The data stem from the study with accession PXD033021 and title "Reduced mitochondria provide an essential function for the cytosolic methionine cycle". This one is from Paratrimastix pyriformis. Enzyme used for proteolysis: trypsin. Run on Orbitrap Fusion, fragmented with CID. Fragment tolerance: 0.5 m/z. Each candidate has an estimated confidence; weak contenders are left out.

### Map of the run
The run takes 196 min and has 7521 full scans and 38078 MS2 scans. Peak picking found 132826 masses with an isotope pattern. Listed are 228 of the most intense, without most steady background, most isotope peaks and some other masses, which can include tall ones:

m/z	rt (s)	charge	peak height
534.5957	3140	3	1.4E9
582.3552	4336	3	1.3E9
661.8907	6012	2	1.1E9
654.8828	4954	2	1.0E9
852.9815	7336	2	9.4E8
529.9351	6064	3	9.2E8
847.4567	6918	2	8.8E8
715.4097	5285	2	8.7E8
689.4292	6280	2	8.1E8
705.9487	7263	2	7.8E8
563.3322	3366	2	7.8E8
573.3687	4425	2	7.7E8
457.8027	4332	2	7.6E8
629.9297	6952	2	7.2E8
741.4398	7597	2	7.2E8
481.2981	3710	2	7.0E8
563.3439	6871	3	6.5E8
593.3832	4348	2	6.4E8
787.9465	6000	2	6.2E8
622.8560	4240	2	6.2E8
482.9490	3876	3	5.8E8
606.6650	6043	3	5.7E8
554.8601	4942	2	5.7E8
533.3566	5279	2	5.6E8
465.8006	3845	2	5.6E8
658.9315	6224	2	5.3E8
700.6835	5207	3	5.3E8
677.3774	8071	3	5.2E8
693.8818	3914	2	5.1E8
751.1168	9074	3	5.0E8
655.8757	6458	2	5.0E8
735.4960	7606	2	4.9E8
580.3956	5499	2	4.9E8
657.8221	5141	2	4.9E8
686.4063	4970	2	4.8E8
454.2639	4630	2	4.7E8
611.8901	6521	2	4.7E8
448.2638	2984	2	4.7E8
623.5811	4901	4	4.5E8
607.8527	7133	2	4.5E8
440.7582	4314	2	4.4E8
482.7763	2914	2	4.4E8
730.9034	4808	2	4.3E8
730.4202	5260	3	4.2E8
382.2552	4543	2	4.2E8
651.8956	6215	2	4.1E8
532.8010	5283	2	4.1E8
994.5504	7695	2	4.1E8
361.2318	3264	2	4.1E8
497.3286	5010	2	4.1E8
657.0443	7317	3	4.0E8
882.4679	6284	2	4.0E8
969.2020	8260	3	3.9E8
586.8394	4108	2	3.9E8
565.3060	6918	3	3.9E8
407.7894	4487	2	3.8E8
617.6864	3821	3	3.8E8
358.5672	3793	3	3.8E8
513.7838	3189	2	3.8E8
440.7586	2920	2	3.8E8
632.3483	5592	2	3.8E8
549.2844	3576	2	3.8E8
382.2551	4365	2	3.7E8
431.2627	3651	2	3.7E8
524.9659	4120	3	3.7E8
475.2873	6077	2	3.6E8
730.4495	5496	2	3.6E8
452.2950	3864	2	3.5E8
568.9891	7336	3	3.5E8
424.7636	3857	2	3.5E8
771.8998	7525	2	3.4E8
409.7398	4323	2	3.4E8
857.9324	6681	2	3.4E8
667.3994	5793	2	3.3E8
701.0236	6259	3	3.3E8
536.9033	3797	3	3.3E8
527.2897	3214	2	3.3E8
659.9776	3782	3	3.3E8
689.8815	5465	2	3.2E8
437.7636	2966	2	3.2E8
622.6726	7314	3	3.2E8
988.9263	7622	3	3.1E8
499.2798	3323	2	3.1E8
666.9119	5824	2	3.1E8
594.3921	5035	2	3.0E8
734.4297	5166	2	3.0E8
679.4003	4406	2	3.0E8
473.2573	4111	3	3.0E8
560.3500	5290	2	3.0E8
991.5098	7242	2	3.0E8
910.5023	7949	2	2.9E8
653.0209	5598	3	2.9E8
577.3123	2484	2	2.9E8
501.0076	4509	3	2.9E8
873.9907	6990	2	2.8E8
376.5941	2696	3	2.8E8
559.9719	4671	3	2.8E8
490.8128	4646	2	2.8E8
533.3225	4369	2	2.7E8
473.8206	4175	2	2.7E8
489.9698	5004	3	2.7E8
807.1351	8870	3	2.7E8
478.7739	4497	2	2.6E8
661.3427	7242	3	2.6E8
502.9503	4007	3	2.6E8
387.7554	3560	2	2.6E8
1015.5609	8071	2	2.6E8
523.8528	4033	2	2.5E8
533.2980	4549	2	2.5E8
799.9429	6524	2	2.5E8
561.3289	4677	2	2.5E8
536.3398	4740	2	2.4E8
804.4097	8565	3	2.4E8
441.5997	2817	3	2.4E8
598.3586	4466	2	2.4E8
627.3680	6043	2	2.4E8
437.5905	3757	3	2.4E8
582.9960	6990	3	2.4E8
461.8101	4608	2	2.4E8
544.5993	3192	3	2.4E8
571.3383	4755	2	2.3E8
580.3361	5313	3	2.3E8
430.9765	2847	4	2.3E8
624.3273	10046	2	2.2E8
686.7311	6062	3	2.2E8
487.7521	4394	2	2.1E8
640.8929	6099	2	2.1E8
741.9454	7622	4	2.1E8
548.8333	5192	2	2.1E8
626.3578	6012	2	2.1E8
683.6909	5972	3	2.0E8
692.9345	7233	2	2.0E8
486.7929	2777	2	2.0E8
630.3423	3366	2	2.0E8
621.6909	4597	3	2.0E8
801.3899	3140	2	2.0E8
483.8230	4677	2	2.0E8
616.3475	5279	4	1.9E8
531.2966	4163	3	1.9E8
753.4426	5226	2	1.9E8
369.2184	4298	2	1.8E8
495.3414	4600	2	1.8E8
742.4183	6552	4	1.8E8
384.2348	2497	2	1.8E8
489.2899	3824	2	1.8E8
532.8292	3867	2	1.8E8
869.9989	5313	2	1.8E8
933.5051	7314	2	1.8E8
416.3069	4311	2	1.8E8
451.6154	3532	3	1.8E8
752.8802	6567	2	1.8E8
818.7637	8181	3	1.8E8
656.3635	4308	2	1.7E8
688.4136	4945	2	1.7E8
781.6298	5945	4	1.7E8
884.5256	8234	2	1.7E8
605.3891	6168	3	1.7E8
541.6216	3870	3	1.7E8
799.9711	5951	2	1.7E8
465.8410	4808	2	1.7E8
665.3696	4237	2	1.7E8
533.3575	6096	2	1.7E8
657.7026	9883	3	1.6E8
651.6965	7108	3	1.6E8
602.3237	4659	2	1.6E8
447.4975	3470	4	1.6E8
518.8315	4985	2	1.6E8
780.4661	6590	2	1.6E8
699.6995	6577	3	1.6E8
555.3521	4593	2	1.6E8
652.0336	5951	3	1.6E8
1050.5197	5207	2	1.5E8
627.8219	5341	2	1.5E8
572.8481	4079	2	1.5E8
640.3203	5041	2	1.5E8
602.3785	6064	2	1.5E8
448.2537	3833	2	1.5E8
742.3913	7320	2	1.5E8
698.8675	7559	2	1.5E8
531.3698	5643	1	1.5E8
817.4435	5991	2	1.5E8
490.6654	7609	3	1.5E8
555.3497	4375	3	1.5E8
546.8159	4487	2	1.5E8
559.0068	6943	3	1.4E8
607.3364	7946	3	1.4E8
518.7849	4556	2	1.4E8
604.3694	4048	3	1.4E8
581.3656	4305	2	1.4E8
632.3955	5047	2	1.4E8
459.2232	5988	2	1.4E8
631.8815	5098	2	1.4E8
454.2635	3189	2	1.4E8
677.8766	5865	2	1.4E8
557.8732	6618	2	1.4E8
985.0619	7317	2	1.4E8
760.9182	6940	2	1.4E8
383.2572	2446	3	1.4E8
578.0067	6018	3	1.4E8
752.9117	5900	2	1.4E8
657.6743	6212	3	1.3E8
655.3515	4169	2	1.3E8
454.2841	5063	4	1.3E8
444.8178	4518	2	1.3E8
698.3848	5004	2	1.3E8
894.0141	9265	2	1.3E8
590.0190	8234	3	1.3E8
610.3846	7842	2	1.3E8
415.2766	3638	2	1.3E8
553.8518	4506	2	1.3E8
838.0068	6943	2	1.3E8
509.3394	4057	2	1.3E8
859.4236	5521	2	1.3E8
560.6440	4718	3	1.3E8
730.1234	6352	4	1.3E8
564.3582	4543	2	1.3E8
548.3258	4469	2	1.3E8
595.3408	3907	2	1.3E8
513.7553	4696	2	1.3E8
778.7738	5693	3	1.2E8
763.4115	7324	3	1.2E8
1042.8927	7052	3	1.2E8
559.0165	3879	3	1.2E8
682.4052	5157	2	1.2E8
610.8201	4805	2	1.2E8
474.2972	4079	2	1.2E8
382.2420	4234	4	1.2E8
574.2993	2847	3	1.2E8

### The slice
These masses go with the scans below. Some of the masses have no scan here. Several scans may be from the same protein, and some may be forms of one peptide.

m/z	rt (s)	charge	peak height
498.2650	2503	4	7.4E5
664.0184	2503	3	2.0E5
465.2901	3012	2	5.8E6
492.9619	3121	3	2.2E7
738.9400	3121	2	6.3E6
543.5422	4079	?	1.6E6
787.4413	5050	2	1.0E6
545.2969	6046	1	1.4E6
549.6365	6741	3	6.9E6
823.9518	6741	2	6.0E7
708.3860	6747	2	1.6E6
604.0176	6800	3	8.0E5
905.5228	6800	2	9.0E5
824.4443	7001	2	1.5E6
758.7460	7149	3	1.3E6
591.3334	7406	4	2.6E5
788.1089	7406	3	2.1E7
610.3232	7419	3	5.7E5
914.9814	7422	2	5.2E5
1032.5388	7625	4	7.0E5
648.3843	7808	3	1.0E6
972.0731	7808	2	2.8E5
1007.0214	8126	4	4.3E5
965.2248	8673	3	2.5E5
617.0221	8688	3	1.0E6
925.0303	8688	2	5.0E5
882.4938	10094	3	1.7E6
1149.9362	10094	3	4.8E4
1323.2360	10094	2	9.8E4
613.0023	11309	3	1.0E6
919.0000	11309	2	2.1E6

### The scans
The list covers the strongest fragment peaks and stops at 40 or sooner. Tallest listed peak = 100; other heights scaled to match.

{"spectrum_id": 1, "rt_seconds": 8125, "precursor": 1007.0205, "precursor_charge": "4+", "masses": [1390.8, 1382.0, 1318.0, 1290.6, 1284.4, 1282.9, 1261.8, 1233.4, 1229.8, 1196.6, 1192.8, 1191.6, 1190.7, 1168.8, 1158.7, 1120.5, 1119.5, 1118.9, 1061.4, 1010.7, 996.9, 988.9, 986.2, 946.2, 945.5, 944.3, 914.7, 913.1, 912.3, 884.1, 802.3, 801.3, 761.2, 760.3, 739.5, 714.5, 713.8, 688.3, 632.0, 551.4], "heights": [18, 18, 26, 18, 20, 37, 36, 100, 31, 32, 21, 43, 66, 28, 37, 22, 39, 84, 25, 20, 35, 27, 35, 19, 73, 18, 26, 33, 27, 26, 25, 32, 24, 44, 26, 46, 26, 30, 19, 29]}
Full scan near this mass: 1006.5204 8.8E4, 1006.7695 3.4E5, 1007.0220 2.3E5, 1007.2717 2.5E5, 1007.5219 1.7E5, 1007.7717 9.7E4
Assignments:
551.4 → y4
688.3 → y5
760.3 → b7
761.2 → b7 isotope
801.3 → y6
884.1 → b16++
914.7 → y7
1010.7 → b19++
1061.4 → b20++
1118.9 → b21++
1158.7 → b32+++
1190.7 → y9
1191.6 → y9 isotope
1196.6 → b33+++
1261.8 → y10
1318.0 → b25++
1382.0 → b26++
Call: [+229.1629]-GGSGSGQPQALTRPNEGPVTDVEVAQAFELLHNVYR isolated at M+2 (confidence 0.75) or [+229.1629]-GGSGSGQPQALTRPN[+0.9840]EGPVTDVEVAQAFELLHNVYR isolated at M+1 (confidence 0.05)

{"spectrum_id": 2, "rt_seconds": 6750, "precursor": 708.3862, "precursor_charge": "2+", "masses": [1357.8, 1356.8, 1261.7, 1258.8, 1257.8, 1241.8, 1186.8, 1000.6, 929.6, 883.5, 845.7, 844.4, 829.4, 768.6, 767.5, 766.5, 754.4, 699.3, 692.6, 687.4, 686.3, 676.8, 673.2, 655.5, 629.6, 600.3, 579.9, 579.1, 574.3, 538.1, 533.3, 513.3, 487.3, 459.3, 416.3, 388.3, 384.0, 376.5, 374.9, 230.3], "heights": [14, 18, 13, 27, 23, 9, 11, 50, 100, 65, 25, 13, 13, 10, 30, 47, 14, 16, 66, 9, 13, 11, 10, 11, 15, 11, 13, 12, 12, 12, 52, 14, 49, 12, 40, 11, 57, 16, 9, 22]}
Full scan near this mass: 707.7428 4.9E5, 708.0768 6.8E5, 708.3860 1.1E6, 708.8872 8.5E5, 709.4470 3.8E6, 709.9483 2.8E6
Assignments:
388.3 → a1
416.3 → b1
459.3 → a2
487.3 → b2
533.3 → y4
655.5 → b4
699.3 → prec-H2O++
754.4 → b5
883.5 → b6
929.6 → y8
1000.6 → y9
1241.8 → b9
Call: [+229.1629]-WAPAVEWATR (confidence 0.99)

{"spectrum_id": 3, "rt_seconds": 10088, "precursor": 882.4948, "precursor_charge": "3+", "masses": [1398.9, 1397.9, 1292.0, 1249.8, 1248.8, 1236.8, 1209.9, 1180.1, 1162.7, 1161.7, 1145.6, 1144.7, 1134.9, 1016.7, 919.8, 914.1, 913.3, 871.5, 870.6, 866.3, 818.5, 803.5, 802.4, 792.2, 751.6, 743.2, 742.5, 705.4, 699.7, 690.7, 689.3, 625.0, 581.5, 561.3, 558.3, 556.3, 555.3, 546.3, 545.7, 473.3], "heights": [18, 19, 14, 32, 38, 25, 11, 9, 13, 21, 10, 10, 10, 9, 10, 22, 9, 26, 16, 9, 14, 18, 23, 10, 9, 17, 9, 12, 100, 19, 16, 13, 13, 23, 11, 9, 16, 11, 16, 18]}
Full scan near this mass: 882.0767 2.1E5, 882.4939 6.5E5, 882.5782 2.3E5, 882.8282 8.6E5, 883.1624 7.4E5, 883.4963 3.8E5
Assignments:
558.3 → b3
561.3 → y4
689.3 → y5
699.7 → y12++
705.4 → b4
743.2 → y13++
751.6 → b13++
802.4 → y6
818.5 → b5
866.3 → b15++
1016.7 → y8
1144.7 → y9
1161.7 → b9
1162.7 → b9 isotope
1180.1 → b20++
1248.8 → b10
1249.8 → b10 isotope
1397.9 → y12
1398.9 → y12 isotope
Call: [+229.1629]-NTIFLTNGASPGVQTILQC[+57.0215]LIR (confidence 0.99)

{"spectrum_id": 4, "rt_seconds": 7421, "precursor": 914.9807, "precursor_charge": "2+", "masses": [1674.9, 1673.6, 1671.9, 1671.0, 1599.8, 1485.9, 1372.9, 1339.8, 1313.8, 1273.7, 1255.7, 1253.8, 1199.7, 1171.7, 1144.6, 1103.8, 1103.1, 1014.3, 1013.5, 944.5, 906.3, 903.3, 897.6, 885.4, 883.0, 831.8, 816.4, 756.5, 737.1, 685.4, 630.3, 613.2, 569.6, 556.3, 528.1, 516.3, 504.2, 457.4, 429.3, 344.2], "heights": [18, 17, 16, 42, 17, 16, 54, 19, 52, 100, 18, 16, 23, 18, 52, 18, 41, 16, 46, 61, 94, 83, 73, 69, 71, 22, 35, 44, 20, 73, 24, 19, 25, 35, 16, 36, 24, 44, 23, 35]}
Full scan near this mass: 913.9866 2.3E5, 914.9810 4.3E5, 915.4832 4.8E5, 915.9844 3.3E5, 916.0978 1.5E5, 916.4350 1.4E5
Assignments:
344.2 → b1
429.3 → a2
457.4 → b2
516.3 → y4
556.3 → b3
630.3 → y5
685.4 → b4
756.5 → b5
816.4 → y6
885.4 → b6
906.3 → prec-H2O++
944.5 → y7
1013.5 → b7
1014.3 → b7 isotope
1144.6 → y9
1171.7 → a8
1199.7 → b8
1255.7 → y10-H2O
1273.7 → y10
1313.8 → b9
1372.9 → y11
1485.9 → y12
Call: [+229.1629]-NLVEAEQWNPFPR (confidence 0.99)

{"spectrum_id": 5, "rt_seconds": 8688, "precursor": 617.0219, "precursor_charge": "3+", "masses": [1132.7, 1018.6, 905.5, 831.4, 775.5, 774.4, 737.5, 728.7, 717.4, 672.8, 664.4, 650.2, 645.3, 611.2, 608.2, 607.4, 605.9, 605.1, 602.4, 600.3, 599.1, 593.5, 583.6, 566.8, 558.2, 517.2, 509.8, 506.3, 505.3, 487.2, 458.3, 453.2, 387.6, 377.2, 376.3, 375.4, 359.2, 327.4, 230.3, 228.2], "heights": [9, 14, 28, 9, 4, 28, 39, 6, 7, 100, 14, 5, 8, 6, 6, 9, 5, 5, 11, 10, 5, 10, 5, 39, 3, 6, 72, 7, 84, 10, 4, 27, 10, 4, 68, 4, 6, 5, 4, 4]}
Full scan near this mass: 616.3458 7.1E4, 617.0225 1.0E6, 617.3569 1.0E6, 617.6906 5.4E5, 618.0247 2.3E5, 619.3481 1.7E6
Assignments:
376.3 → y1
377.2 → y1 isotope
453.2 → b6++
487.2 → y2-H2O
505.3 → y2
506.3 → y2 isotope
509.8 → b7++
517.2 → b3
566.8 → b8++
600.3 → y3-H2O
607.4 → b9-H2O++
611.2 → prec-H2O+++
645.3 → b4
664.4 → b10-H2O++ or b10-NH3++
672.8 → b10++
717.4 → y4
737.5 → b11++
774.4 → b5
775.5 → b5 isotope
831.4 → y5
905.5 → b6
1018.6 → b7
1132.7 → b8
Call: [+229.1629]-SSLQEMLNVLEK[+229.1629] (confidence 0.99)

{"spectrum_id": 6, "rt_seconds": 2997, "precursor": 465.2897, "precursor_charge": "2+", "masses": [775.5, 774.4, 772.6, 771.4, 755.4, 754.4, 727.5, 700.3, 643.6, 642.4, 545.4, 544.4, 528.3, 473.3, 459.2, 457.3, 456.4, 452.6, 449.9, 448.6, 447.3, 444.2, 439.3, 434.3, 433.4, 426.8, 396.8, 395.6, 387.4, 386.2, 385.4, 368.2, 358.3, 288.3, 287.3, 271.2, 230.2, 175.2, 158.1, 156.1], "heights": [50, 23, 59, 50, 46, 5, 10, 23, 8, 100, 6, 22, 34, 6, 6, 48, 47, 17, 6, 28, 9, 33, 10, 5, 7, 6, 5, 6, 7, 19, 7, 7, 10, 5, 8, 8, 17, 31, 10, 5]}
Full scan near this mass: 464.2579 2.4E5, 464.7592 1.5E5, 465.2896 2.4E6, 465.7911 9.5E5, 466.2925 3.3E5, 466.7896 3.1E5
Assignments:
158.1 → y1-NH3
175.2 → y1
271.2 → y2-NH3
287.3 → b1
358.3 → a2
368.2 → b2-H2O
385.4 → y3-NH3
386.2 → b2
387.4 → b2 isotope
439.3 → b3-H2O
456.4 → prec-H2O++
457.3 → b3
473.3 → y4
528.3 → b4
544.4 → y5
545.4 → y5 isotope
642.4 → b5
727.5 → a6
755.4 → b6
Call: [+229.1629]-GVAANLR (confidence 0.90)

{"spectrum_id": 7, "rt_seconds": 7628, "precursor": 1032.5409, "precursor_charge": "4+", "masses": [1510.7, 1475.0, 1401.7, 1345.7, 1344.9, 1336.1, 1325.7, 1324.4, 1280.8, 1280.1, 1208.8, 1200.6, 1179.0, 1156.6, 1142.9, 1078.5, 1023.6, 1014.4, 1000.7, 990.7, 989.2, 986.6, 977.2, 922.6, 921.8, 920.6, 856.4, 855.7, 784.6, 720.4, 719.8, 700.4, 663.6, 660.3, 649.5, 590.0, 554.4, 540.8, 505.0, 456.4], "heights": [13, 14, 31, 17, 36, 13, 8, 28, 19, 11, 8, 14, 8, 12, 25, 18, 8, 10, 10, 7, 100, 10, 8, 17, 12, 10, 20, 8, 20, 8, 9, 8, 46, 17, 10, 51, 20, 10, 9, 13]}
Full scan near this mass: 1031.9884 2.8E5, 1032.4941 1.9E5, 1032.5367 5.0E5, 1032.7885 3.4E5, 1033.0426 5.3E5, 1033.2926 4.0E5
Assignments:
456.4 → b5++
505.0 → b6++
554.4 → b7++
590.0 → b8++
660.3 → y6
663.6 → b9++
700.4 → b2
720.4 → b10++
784.6 → b11++
920.6 → y14++
977.2 → y15++
986.6 → b14++
990.7 → b6-H2O
1000.7 → y7-NH3
1078.5 → y17++ or b16-H2O++
1142.9 → y18++ or y29+++
1156.6 → b25+++
1179.0 → b8
1208.8 → b18++
1280.1 → y20++
1280.8 → b20++
1325.7 → b9
1344.9 → y21++
1401.7 → y22++
1475.0 → y23++
1510.7 → y24++
Call: [+229.1629]-K[+229.1629]LPGGPVAFIEC[+57.0215]DETTLEGSC[+57.0215]NFQK[+229.1629]PFPSGR isolated at M+1 (confidence 0.95)

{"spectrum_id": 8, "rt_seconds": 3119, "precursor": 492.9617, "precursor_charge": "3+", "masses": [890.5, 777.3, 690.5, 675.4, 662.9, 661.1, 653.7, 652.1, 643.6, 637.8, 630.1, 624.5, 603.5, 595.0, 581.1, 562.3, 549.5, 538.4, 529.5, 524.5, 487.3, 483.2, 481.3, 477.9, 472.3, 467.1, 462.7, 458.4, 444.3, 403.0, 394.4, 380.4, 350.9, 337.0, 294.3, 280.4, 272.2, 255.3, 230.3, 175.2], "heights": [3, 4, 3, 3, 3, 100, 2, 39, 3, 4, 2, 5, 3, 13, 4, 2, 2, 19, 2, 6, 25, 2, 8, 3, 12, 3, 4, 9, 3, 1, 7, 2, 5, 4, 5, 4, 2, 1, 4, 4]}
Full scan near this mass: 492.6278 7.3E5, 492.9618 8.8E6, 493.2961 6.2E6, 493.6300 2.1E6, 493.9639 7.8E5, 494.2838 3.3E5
Assignments:
175.2 → y1
294.3 → b1++
350.9 → b2++
394.4 → b3++
458.4 → b4++
487.3 → prec-H2O+++
538.4 → b5++
562.3 → y4
595.0 → b6++
652.1 → b7++
690.5 → y5
777.3 → y6
890.5 → y7
Call: [+229.1629]-K[+229.1629]LSQC[+57.0215]LNR (confidence 0.99)

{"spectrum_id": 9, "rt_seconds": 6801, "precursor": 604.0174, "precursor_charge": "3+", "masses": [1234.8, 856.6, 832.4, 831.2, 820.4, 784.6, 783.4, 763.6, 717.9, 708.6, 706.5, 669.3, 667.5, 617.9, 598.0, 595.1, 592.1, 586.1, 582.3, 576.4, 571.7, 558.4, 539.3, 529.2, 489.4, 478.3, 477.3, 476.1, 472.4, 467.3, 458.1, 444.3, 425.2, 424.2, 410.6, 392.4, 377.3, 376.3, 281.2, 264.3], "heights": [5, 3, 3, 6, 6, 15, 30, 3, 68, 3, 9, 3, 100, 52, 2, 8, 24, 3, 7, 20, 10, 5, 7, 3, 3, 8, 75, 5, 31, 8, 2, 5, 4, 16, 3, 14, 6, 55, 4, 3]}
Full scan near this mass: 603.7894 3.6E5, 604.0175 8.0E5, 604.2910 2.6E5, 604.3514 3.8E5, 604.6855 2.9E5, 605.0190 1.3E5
Assignments:
376.3 → y1
377.3 → y1 isotope
444.3 → b2
467.3 → b7++
477.3 → y2
478.3 → y2 isotope
558.4 → y3-H2O
576.4 → y3
582.3 → b9++
617.9 → b10++
667.5 → b11++
706.5 → b4
717.9 → b12++
763.6 → b5
820.4 → b6
1234.8 → b10
Call: [+229.1629]-TLYVGGLDDAVTK[+229.1629] (confidence 0.99)

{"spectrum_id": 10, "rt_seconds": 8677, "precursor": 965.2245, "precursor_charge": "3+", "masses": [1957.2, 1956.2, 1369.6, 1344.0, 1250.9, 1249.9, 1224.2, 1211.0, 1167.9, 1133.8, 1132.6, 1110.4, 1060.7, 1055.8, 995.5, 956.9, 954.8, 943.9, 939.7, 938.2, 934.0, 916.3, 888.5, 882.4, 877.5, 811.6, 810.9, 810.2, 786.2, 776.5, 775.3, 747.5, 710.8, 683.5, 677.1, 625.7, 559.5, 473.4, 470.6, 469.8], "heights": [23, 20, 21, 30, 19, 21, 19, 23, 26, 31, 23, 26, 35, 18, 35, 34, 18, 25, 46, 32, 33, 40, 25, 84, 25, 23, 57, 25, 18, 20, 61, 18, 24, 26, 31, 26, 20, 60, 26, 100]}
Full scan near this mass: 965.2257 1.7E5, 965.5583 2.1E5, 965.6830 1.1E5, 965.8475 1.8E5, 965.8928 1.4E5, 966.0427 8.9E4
Assignments:
469.8 → y6++
473.4 → y2
625.7 → y9++
683.5 → y4
747.5 → a5
775.3 → b5
776.5 → b5 isotope
882.4 → y15++
888.5 → b6
939.7 → y16++
1211.0 → b21++
1249.9 → y9
1250.9 → y9 isotope
1956.2 → b17
1957.2 → b17 isotope
Call: [+229.1629]-FDLAVLQDGLNGTAPVDVRPIPK[+229.1629] (confidence 0.90)

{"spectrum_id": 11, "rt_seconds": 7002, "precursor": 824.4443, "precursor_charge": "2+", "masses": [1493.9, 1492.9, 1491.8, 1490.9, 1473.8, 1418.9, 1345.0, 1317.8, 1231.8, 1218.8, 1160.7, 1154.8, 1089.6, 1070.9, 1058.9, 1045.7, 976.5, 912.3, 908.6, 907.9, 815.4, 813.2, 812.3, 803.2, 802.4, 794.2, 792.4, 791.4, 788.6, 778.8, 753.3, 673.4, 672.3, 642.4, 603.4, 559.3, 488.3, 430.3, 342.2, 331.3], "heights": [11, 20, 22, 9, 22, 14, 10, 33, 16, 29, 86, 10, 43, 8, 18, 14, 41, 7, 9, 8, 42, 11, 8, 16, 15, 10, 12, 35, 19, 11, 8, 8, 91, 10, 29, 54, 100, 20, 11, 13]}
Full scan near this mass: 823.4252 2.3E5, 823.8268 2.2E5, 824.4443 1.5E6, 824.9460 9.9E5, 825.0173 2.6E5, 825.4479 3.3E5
Assignments:
331.3 → b1
430.3 → b2
488.3 → y4
559.3 → b3
603.4 → y5
672.3 → b4
673.4 → b4 isotope
791.4 → a5
815.4 → prec-H2O++
976.5 → y8
1045.7 → b7
1089.6 → y9
1160.7 → b8
1218.8 → y10
1231.8 → b9
1317.8 → y11
1345.0 → b10
1473.8 → b11
Call: [+229.1629]-TVELFPQ[+0.9840]DAIER (confidence 0.98)

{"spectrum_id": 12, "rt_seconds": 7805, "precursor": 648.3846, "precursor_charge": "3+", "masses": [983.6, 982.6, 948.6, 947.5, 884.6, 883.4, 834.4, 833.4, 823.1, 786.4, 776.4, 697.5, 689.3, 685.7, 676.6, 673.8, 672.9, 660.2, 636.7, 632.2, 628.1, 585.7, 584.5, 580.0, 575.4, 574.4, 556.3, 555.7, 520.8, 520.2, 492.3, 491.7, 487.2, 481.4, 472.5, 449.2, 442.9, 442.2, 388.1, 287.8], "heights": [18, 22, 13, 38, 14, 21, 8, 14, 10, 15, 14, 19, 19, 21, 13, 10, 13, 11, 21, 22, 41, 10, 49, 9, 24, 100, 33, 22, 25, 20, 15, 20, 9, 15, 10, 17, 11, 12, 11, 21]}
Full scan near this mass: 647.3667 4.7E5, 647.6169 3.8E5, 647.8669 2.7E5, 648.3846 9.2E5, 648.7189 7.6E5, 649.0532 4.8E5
Assignments:
287.8 → y3++
481.4 → y8++
491.7 → b7++
555.7 → b9++
574.4 → y3
575.4 → y3 isotope
584.5 → b10++ or b4
628.1 → b11++
689.3 → y4
697.5 → b5
776.4 → y5
833.4 → y6
834.4 → y6 isotope
883.4 → b6
884.6 → b6 isotope
982.6 → b7
Call: [+229.1629]-GVVVLWVGAGSDPTK[+229.1629] (confidence 0.99)

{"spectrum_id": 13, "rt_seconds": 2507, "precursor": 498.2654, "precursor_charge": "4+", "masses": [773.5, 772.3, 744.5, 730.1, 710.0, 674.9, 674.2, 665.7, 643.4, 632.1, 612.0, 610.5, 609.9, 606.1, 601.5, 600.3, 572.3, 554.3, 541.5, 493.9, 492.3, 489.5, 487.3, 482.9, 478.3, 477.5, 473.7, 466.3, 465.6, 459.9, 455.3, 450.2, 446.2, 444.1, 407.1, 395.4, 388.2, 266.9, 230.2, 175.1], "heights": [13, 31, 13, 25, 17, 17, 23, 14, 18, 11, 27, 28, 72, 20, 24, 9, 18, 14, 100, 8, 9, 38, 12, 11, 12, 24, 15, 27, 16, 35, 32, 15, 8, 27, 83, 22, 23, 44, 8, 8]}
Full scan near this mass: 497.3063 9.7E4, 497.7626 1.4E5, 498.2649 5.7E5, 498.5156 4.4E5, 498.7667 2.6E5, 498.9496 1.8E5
Assignments:
175.1 → y1
266.9 → y2++
388.2 → b2
395.4 → y4++
407.1 → y7+++
450.2 → y8+++
455.3 → b7++
459.9 → y5++
473.7 → y9+++
493.9 → prec-H2O++++
541.5 → y6++
554.3 → b4-H2O
572.3 → b4
606.1 → b12+++
609.9 → y7++
643.4 → b5
674.2 → y8++
710.0 → y9++
730.1 → b11++
772.3 → b6
773.5 → b6 isotope
Call: [+229.1629]-GTPSAEHYEQEK[+229.1629]R (confidence 0.99)

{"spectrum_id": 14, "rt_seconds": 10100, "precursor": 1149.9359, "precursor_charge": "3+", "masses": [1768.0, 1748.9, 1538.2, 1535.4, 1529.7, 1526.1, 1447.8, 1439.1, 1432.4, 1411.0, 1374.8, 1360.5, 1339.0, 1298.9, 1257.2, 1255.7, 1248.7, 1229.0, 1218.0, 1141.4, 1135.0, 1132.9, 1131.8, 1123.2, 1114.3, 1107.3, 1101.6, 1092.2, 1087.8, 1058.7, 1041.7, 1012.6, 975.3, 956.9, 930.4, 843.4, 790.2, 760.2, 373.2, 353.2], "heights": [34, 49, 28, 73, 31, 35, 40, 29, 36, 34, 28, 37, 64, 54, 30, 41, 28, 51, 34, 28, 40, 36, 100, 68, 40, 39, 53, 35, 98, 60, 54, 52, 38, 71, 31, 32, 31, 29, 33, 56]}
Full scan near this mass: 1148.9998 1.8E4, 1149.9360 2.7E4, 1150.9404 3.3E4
Assignments: nothing assigned
Call: none found

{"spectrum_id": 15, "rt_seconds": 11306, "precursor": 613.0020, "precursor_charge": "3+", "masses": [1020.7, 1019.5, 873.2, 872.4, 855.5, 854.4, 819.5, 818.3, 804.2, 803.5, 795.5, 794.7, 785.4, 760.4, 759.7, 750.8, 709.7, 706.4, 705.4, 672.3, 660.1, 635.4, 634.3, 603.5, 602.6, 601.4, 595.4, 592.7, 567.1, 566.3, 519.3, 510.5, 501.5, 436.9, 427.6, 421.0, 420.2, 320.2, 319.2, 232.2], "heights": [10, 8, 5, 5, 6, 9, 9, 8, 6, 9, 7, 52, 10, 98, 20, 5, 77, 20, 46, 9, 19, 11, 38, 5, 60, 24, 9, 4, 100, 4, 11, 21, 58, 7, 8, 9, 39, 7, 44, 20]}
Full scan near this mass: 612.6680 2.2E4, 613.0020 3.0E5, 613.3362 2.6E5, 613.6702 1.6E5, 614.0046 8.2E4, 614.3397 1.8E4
Assignments:
232.2 → y2
319.2 → y3
420.2 → y4
436.9 → b6++
501.5 → b7-H2O++
510.5 → b7++
519.3 → y5
567.1 → b8++
602.6 → b9++
634.3 → y6
635.4 → y6 isotope
660.1 → b10++
672.3 → b4
705.4 → y7
706.4 → y7 isotope
709.7 → b11++
750.8 → b12-H2O++
785.4 → b5
794.7 → b13-H2O++
803.5 → b13++
818.3 → y8
854.4 → b6-H2O
872.4 → b6
1019.5 → b7
Call: [+229.1629]-VDEVLSFLADVTSGR (confidence 0.99)

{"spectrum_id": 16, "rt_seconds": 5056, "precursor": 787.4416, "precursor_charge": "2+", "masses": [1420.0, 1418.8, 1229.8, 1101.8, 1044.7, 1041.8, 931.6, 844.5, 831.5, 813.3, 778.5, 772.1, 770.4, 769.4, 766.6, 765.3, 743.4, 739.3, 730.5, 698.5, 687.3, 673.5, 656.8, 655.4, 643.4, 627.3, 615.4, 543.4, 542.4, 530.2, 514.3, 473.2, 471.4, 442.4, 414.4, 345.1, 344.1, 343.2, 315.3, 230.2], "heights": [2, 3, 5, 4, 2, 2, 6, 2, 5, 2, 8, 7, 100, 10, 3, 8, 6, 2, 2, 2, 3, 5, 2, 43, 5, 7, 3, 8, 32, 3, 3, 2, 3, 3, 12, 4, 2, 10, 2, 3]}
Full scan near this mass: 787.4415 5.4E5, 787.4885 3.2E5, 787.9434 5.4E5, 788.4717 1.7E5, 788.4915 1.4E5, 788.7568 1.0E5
Assignments:
343.2 → y3-H2O
345.1 → b1
473.2 → b2
530.2 → b3
542.4 → y11-H2O++
643.4 → b4
730.5 → b5
743.4 → y7
778.5 → prec-H2O++
831.5 → b6
844.5 → y8
931.6 → y9
1041.8 → b8
1044.7 → y10
1101.8 → y11
1229.8 → y12
Call: [+229.1629]-DQGISTPITASVR (confidence 0.99)

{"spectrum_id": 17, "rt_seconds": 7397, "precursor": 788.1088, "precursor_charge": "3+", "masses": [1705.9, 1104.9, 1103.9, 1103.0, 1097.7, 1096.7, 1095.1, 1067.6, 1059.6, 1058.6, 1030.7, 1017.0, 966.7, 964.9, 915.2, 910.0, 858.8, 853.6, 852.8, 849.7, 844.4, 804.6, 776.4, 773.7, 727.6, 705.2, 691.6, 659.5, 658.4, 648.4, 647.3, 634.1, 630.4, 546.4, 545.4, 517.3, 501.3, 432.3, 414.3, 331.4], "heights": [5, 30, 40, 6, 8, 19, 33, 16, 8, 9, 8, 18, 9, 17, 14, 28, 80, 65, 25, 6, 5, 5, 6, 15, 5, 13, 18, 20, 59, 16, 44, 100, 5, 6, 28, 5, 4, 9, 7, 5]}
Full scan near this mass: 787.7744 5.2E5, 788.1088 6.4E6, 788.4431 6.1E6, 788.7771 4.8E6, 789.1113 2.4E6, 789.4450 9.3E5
Assignments:
331.4 → b1
414.3 → b2-H2O
432.3 → b2
545.4 → b3
546.4 → b3 isotope
634.1 → y8++
647.3 → y5
648.4 → y5 isotope
658.4 → b4
659.5 → b4 isotope
691.6 → y9++
727.6 → b9++
804.6 → y11++
849.7 → b11-H2O++
852.8 → y12++
858.8 → b11++
910.0 → y13++
915.2 → b12++
964.9 → b13++
1017.0 → y15++
1095.1 → b15++
1096.7 → b8
1097.7 → b8 isotope
Call: [+229.1629]-TTILPPEDK[+229.1629]FDIVMER (confidence 0.99)

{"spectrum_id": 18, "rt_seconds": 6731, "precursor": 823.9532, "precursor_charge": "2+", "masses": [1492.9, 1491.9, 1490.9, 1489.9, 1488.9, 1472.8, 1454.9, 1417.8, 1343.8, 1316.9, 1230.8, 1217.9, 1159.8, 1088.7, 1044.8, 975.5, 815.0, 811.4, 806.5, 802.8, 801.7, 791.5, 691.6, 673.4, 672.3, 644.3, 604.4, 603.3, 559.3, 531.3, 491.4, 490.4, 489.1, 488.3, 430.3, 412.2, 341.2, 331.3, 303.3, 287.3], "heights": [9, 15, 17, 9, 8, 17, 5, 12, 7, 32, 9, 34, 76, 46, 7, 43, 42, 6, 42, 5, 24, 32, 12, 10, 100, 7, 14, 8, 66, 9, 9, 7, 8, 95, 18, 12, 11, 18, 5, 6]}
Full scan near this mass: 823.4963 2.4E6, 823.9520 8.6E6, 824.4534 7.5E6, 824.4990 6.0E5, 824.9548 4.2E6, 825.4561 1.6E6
Against scan 11, the neutral mass is about 0.98 Da lighter. Shared peaks include scan 11's b1, b2, b3, b4, y4 and y5.
Assignments:
287.3 → y2-NH3
303.3 → a1
331.3 → b1
412.2 → b2-H2O
430.3 → b2
488.3 → y4
489.1 → y4 isotope
531.3 → a3
559.3 → b3
603.3 → y5
644.3 → a4
672.3 → b4
673.4 → b4 isotope
791.5 → a5
801.7 → b5-H2O
802.8 → b5-H2O isotope
811.4 → y7-NH3
815.0 → prec-H2O++
975.5 → y8
1044.8 → b7
1088.7 → y9
1159.8 → b8
1217.9 → y10
1230.8 → b9
1316.9 → y11
1343.8 → b10
1454.9 → b11-H2O
1472.8 → b11
Call: [+229.1629]-TVELFPQDAIER (confidence 0.99)

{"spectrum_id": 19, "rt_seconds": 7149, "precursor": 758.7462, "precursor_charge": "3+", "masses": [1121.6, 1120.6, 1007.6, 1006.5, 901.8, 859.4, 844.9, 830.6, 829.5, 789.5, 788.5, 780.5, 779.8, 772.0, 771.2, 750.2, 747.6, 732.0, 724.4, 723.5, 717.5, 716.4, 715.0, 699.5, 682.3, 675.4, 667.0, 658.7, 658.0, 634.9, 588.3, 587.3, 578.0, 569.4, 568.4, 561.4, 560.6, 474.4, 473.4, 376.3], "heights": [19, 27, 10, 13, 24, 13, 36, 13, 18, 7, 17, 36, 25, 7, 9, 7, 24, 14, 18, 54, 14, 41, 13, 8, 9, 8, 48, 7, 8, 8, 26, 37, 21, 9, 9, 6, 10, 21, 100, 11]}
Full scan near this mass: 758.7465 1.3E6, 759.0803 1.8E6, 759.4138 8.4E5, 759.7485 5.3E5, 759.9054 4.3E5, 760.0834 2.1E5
Assignments:
376.3 → y1
473.4 → y2
474.4 → y2 isotope
578.0 → y8++
587.3 → y3
634.9 → y9++
658.0 → b10-H2O++
667.0 → b10++
675.4 → b4
699.5 → y10-H2O++ or y4-NH3
716.4 → y4
717.5 → y4 isotope
723.5 → b11++
788.5 → b5
789.5 → b5 isotope
829.5 → y5
844.9 → b13++
859.4 → b6
901.8 → b14++
1006.5 → b7
1007.6 → b7 isotope
1120.6 → b8
1121.6 → b8 isotope
Call: [+229.1629]-QVMSLAM[+15.9949]NPDLLENPK[+229.1629] (confidence 0.99)

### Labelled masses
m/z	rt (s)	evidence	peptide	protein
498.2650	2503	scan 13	[+229.1629]-GTPSAEHYEQEK[+229.1629]R	Alanine transaminase (A0ABQ8UMD4)
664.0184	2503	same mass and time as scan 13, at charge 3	[+229.1629]-GTPSAEHYEQEK[+229.1629]R	Alanine transaminase (A0ABQ8UMD4)
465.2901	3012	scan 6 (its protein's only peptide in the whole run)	[+229.1629]-GVAANLR	Palmitoyltransferase (A0ABQ8UUJ4) (rests on one peptide)
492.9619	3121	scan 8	[+229.1629]-K[+229.1629]LSQC[+57.0215]LNR	Alanine transaminase (A0ABQ8UMD4)
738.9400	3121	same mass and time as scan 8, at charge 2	[+229.1629]-K[+229.1629]LSQC[+57.0215]LNR	Alanine transaminase (A0ABQ8UMD4)
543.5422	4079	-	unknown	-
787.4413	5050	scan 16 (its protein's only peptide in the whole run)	[+229.1629]-DQGISTPITASVR	Tuftelin-interacting protein 11 (A0ABQ8UQ14) (rests on one peptide)
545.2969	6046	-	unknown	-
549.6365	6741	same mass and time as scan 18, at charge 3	[+229.1629]-TVELFPQDAIER	Alanine transaminase (A0ABQ8UMD4)
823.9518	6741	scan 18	[+229.1629]-TVELFPQDAIER	Alanine transaminase (A0ABQ8UMD4)
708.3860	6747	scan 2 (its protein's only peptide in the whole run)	[+229.1629]-WAPAVEWATR	TmcB/TmcC TPR repeats domain-containing protein (A0ABQ8U999) (rests on one peptide)
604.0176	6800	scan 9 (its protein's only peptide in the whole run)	[+229.1629]-TLYVGGLDDAVTK[+229.1629]	Peptidyl-prolyl cis-trans isomerase E (A0ABQ8UI11) (rests on one peptide)
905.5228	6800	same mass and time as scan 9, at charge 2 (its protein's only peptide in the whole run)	[+229.1629]-TLYVGGLDDAVTK[+229.1629]	Peptidyl-prolyl cis-trans isomerase E (A0ABQ8UI11) (rests on one peptide)
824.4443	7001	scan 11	[+229.1629]-TVELFPQ[+0.9840]DAIER	Alanine transaminase (A0ABQ8UMD4)
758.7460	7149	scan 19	[+229.1629]-QVMSLAM[+15.9949]NPDLLENPK[+229.1629]	Alanine transaminase (A0ABQ8UMD4)
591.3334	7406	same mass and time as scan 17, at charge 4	[+229.1629]-TTILPPEDK[+229.1629]FDIVMER	Alanine transaminase (A0ABQ8UMD4)
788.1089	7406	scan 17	[+229.1629]-TTILPPEDK[+229.1629]FDIVMER	Alanine transaminase (A0ABQ8UMD4)
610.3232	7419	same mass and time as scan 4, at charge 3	[+229.1629]-NLVEAEQWNPFPR	Vacuolar-sorting protein 54 (A0ABQ8URH0)
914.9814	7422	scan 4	[+229.1629]-NLVEAEQWNPFPR	Vacuolar-sorting protein 54 (A0ABQ8URH0)
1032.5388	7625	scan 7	[+229.1629]-K[+229.1629]LPGGPVAFIEC[+57.0215]DETTLEGSC[+57.0215]NFQK[+229.1629]PFPSGR isolated at M+1	protein disulfide-isomerase (A0ABQ8ULF6)
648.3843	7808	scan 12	[+229.1629]-GVVVLWVGAGSDPTK[+229.1629]	protein disulfide-isomerase (A0ABQ8ULF6)
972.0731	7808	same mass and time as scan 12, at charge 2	[+229.1629]-GVVVLWVGAGSDPTK[+229.1629]	protein disulfide-isomerase (A0ABQ8ULF6)
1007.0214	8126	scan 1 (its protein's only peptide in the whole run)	[+229.1629]-GGSGSGQPQALTRPNEGPVTDVEVAQAFELLHNVYR isolated at M+2 (uncertain)	Tuftelin-interacting protein 11 (A0ABQ8UQ14), if the peptide is right (rests on one peptide)
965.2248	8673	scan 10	[+229.1629]-FDLAVLQDGLNGTAPVDVRPIPK[+229.1629]	Vacuolar-sorting protein 54 (A0ABQ8URH0)
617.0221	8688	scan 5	[+229.1629]-SSLQEMLNVLEK[+229.1629]	Vacuolar-sorting protein 54 (A0ABQ8URH0)
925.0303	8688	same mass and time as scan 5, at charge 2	[+229.1629]-SSLQEMLNVLEK[+229.1629]	Vacuolar-sorting protein 54 (A0ABQ8URH0)
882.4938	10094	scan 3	[+229.1629]-NTIFLTNGASPGVQTILQC[+57.0215]LIR	Alanine transaminase (A0ABQ8UMD4)
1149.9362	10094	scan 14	unknown	-
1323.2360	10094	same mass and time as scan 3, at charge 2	[+229.1629]-NTIFLTNGASPGVQTILQC[+57.0215]LIR	Alanine transaminase (A0ABQ8UMD4)
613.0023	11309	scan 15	[+229.1629]-VDEVLSFLADVTSGR	protein disulfide-isomerase (A0ABQ8ULF6)
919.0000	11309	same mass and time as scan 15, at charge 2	[+229.1629]-VDEVLSFLADVTSGR	protein disulfide-isomerase (A0ABQ8ULF6)

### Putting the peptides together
- Scans 3, 8, 11, 13, 17, 18 and 19: 6 peptides of Alanine transaminase (PAPYR_3344, A0ABQ8UMD4). These scans cover residues 70-97, 140-161, 351-363, 375-382 and 451-466 of its 479 residues.
- Scans 4, 5 and 10: 3 peptides of Vacuolar-sorting protein 54 (PAPYR_1858, A0ABQ8URH0). These scans cover residues 1310-1321, 1703-1715 and 2187-2209 of its 2316 residues.
- Scans 7, 12 and 15: 3 peptides of protein disulfide-isomerase (PAPYR_3746, A0ABQ8ULF6). These scans cover residues 113-143, 245-259 and 298-312 of its 682 residues.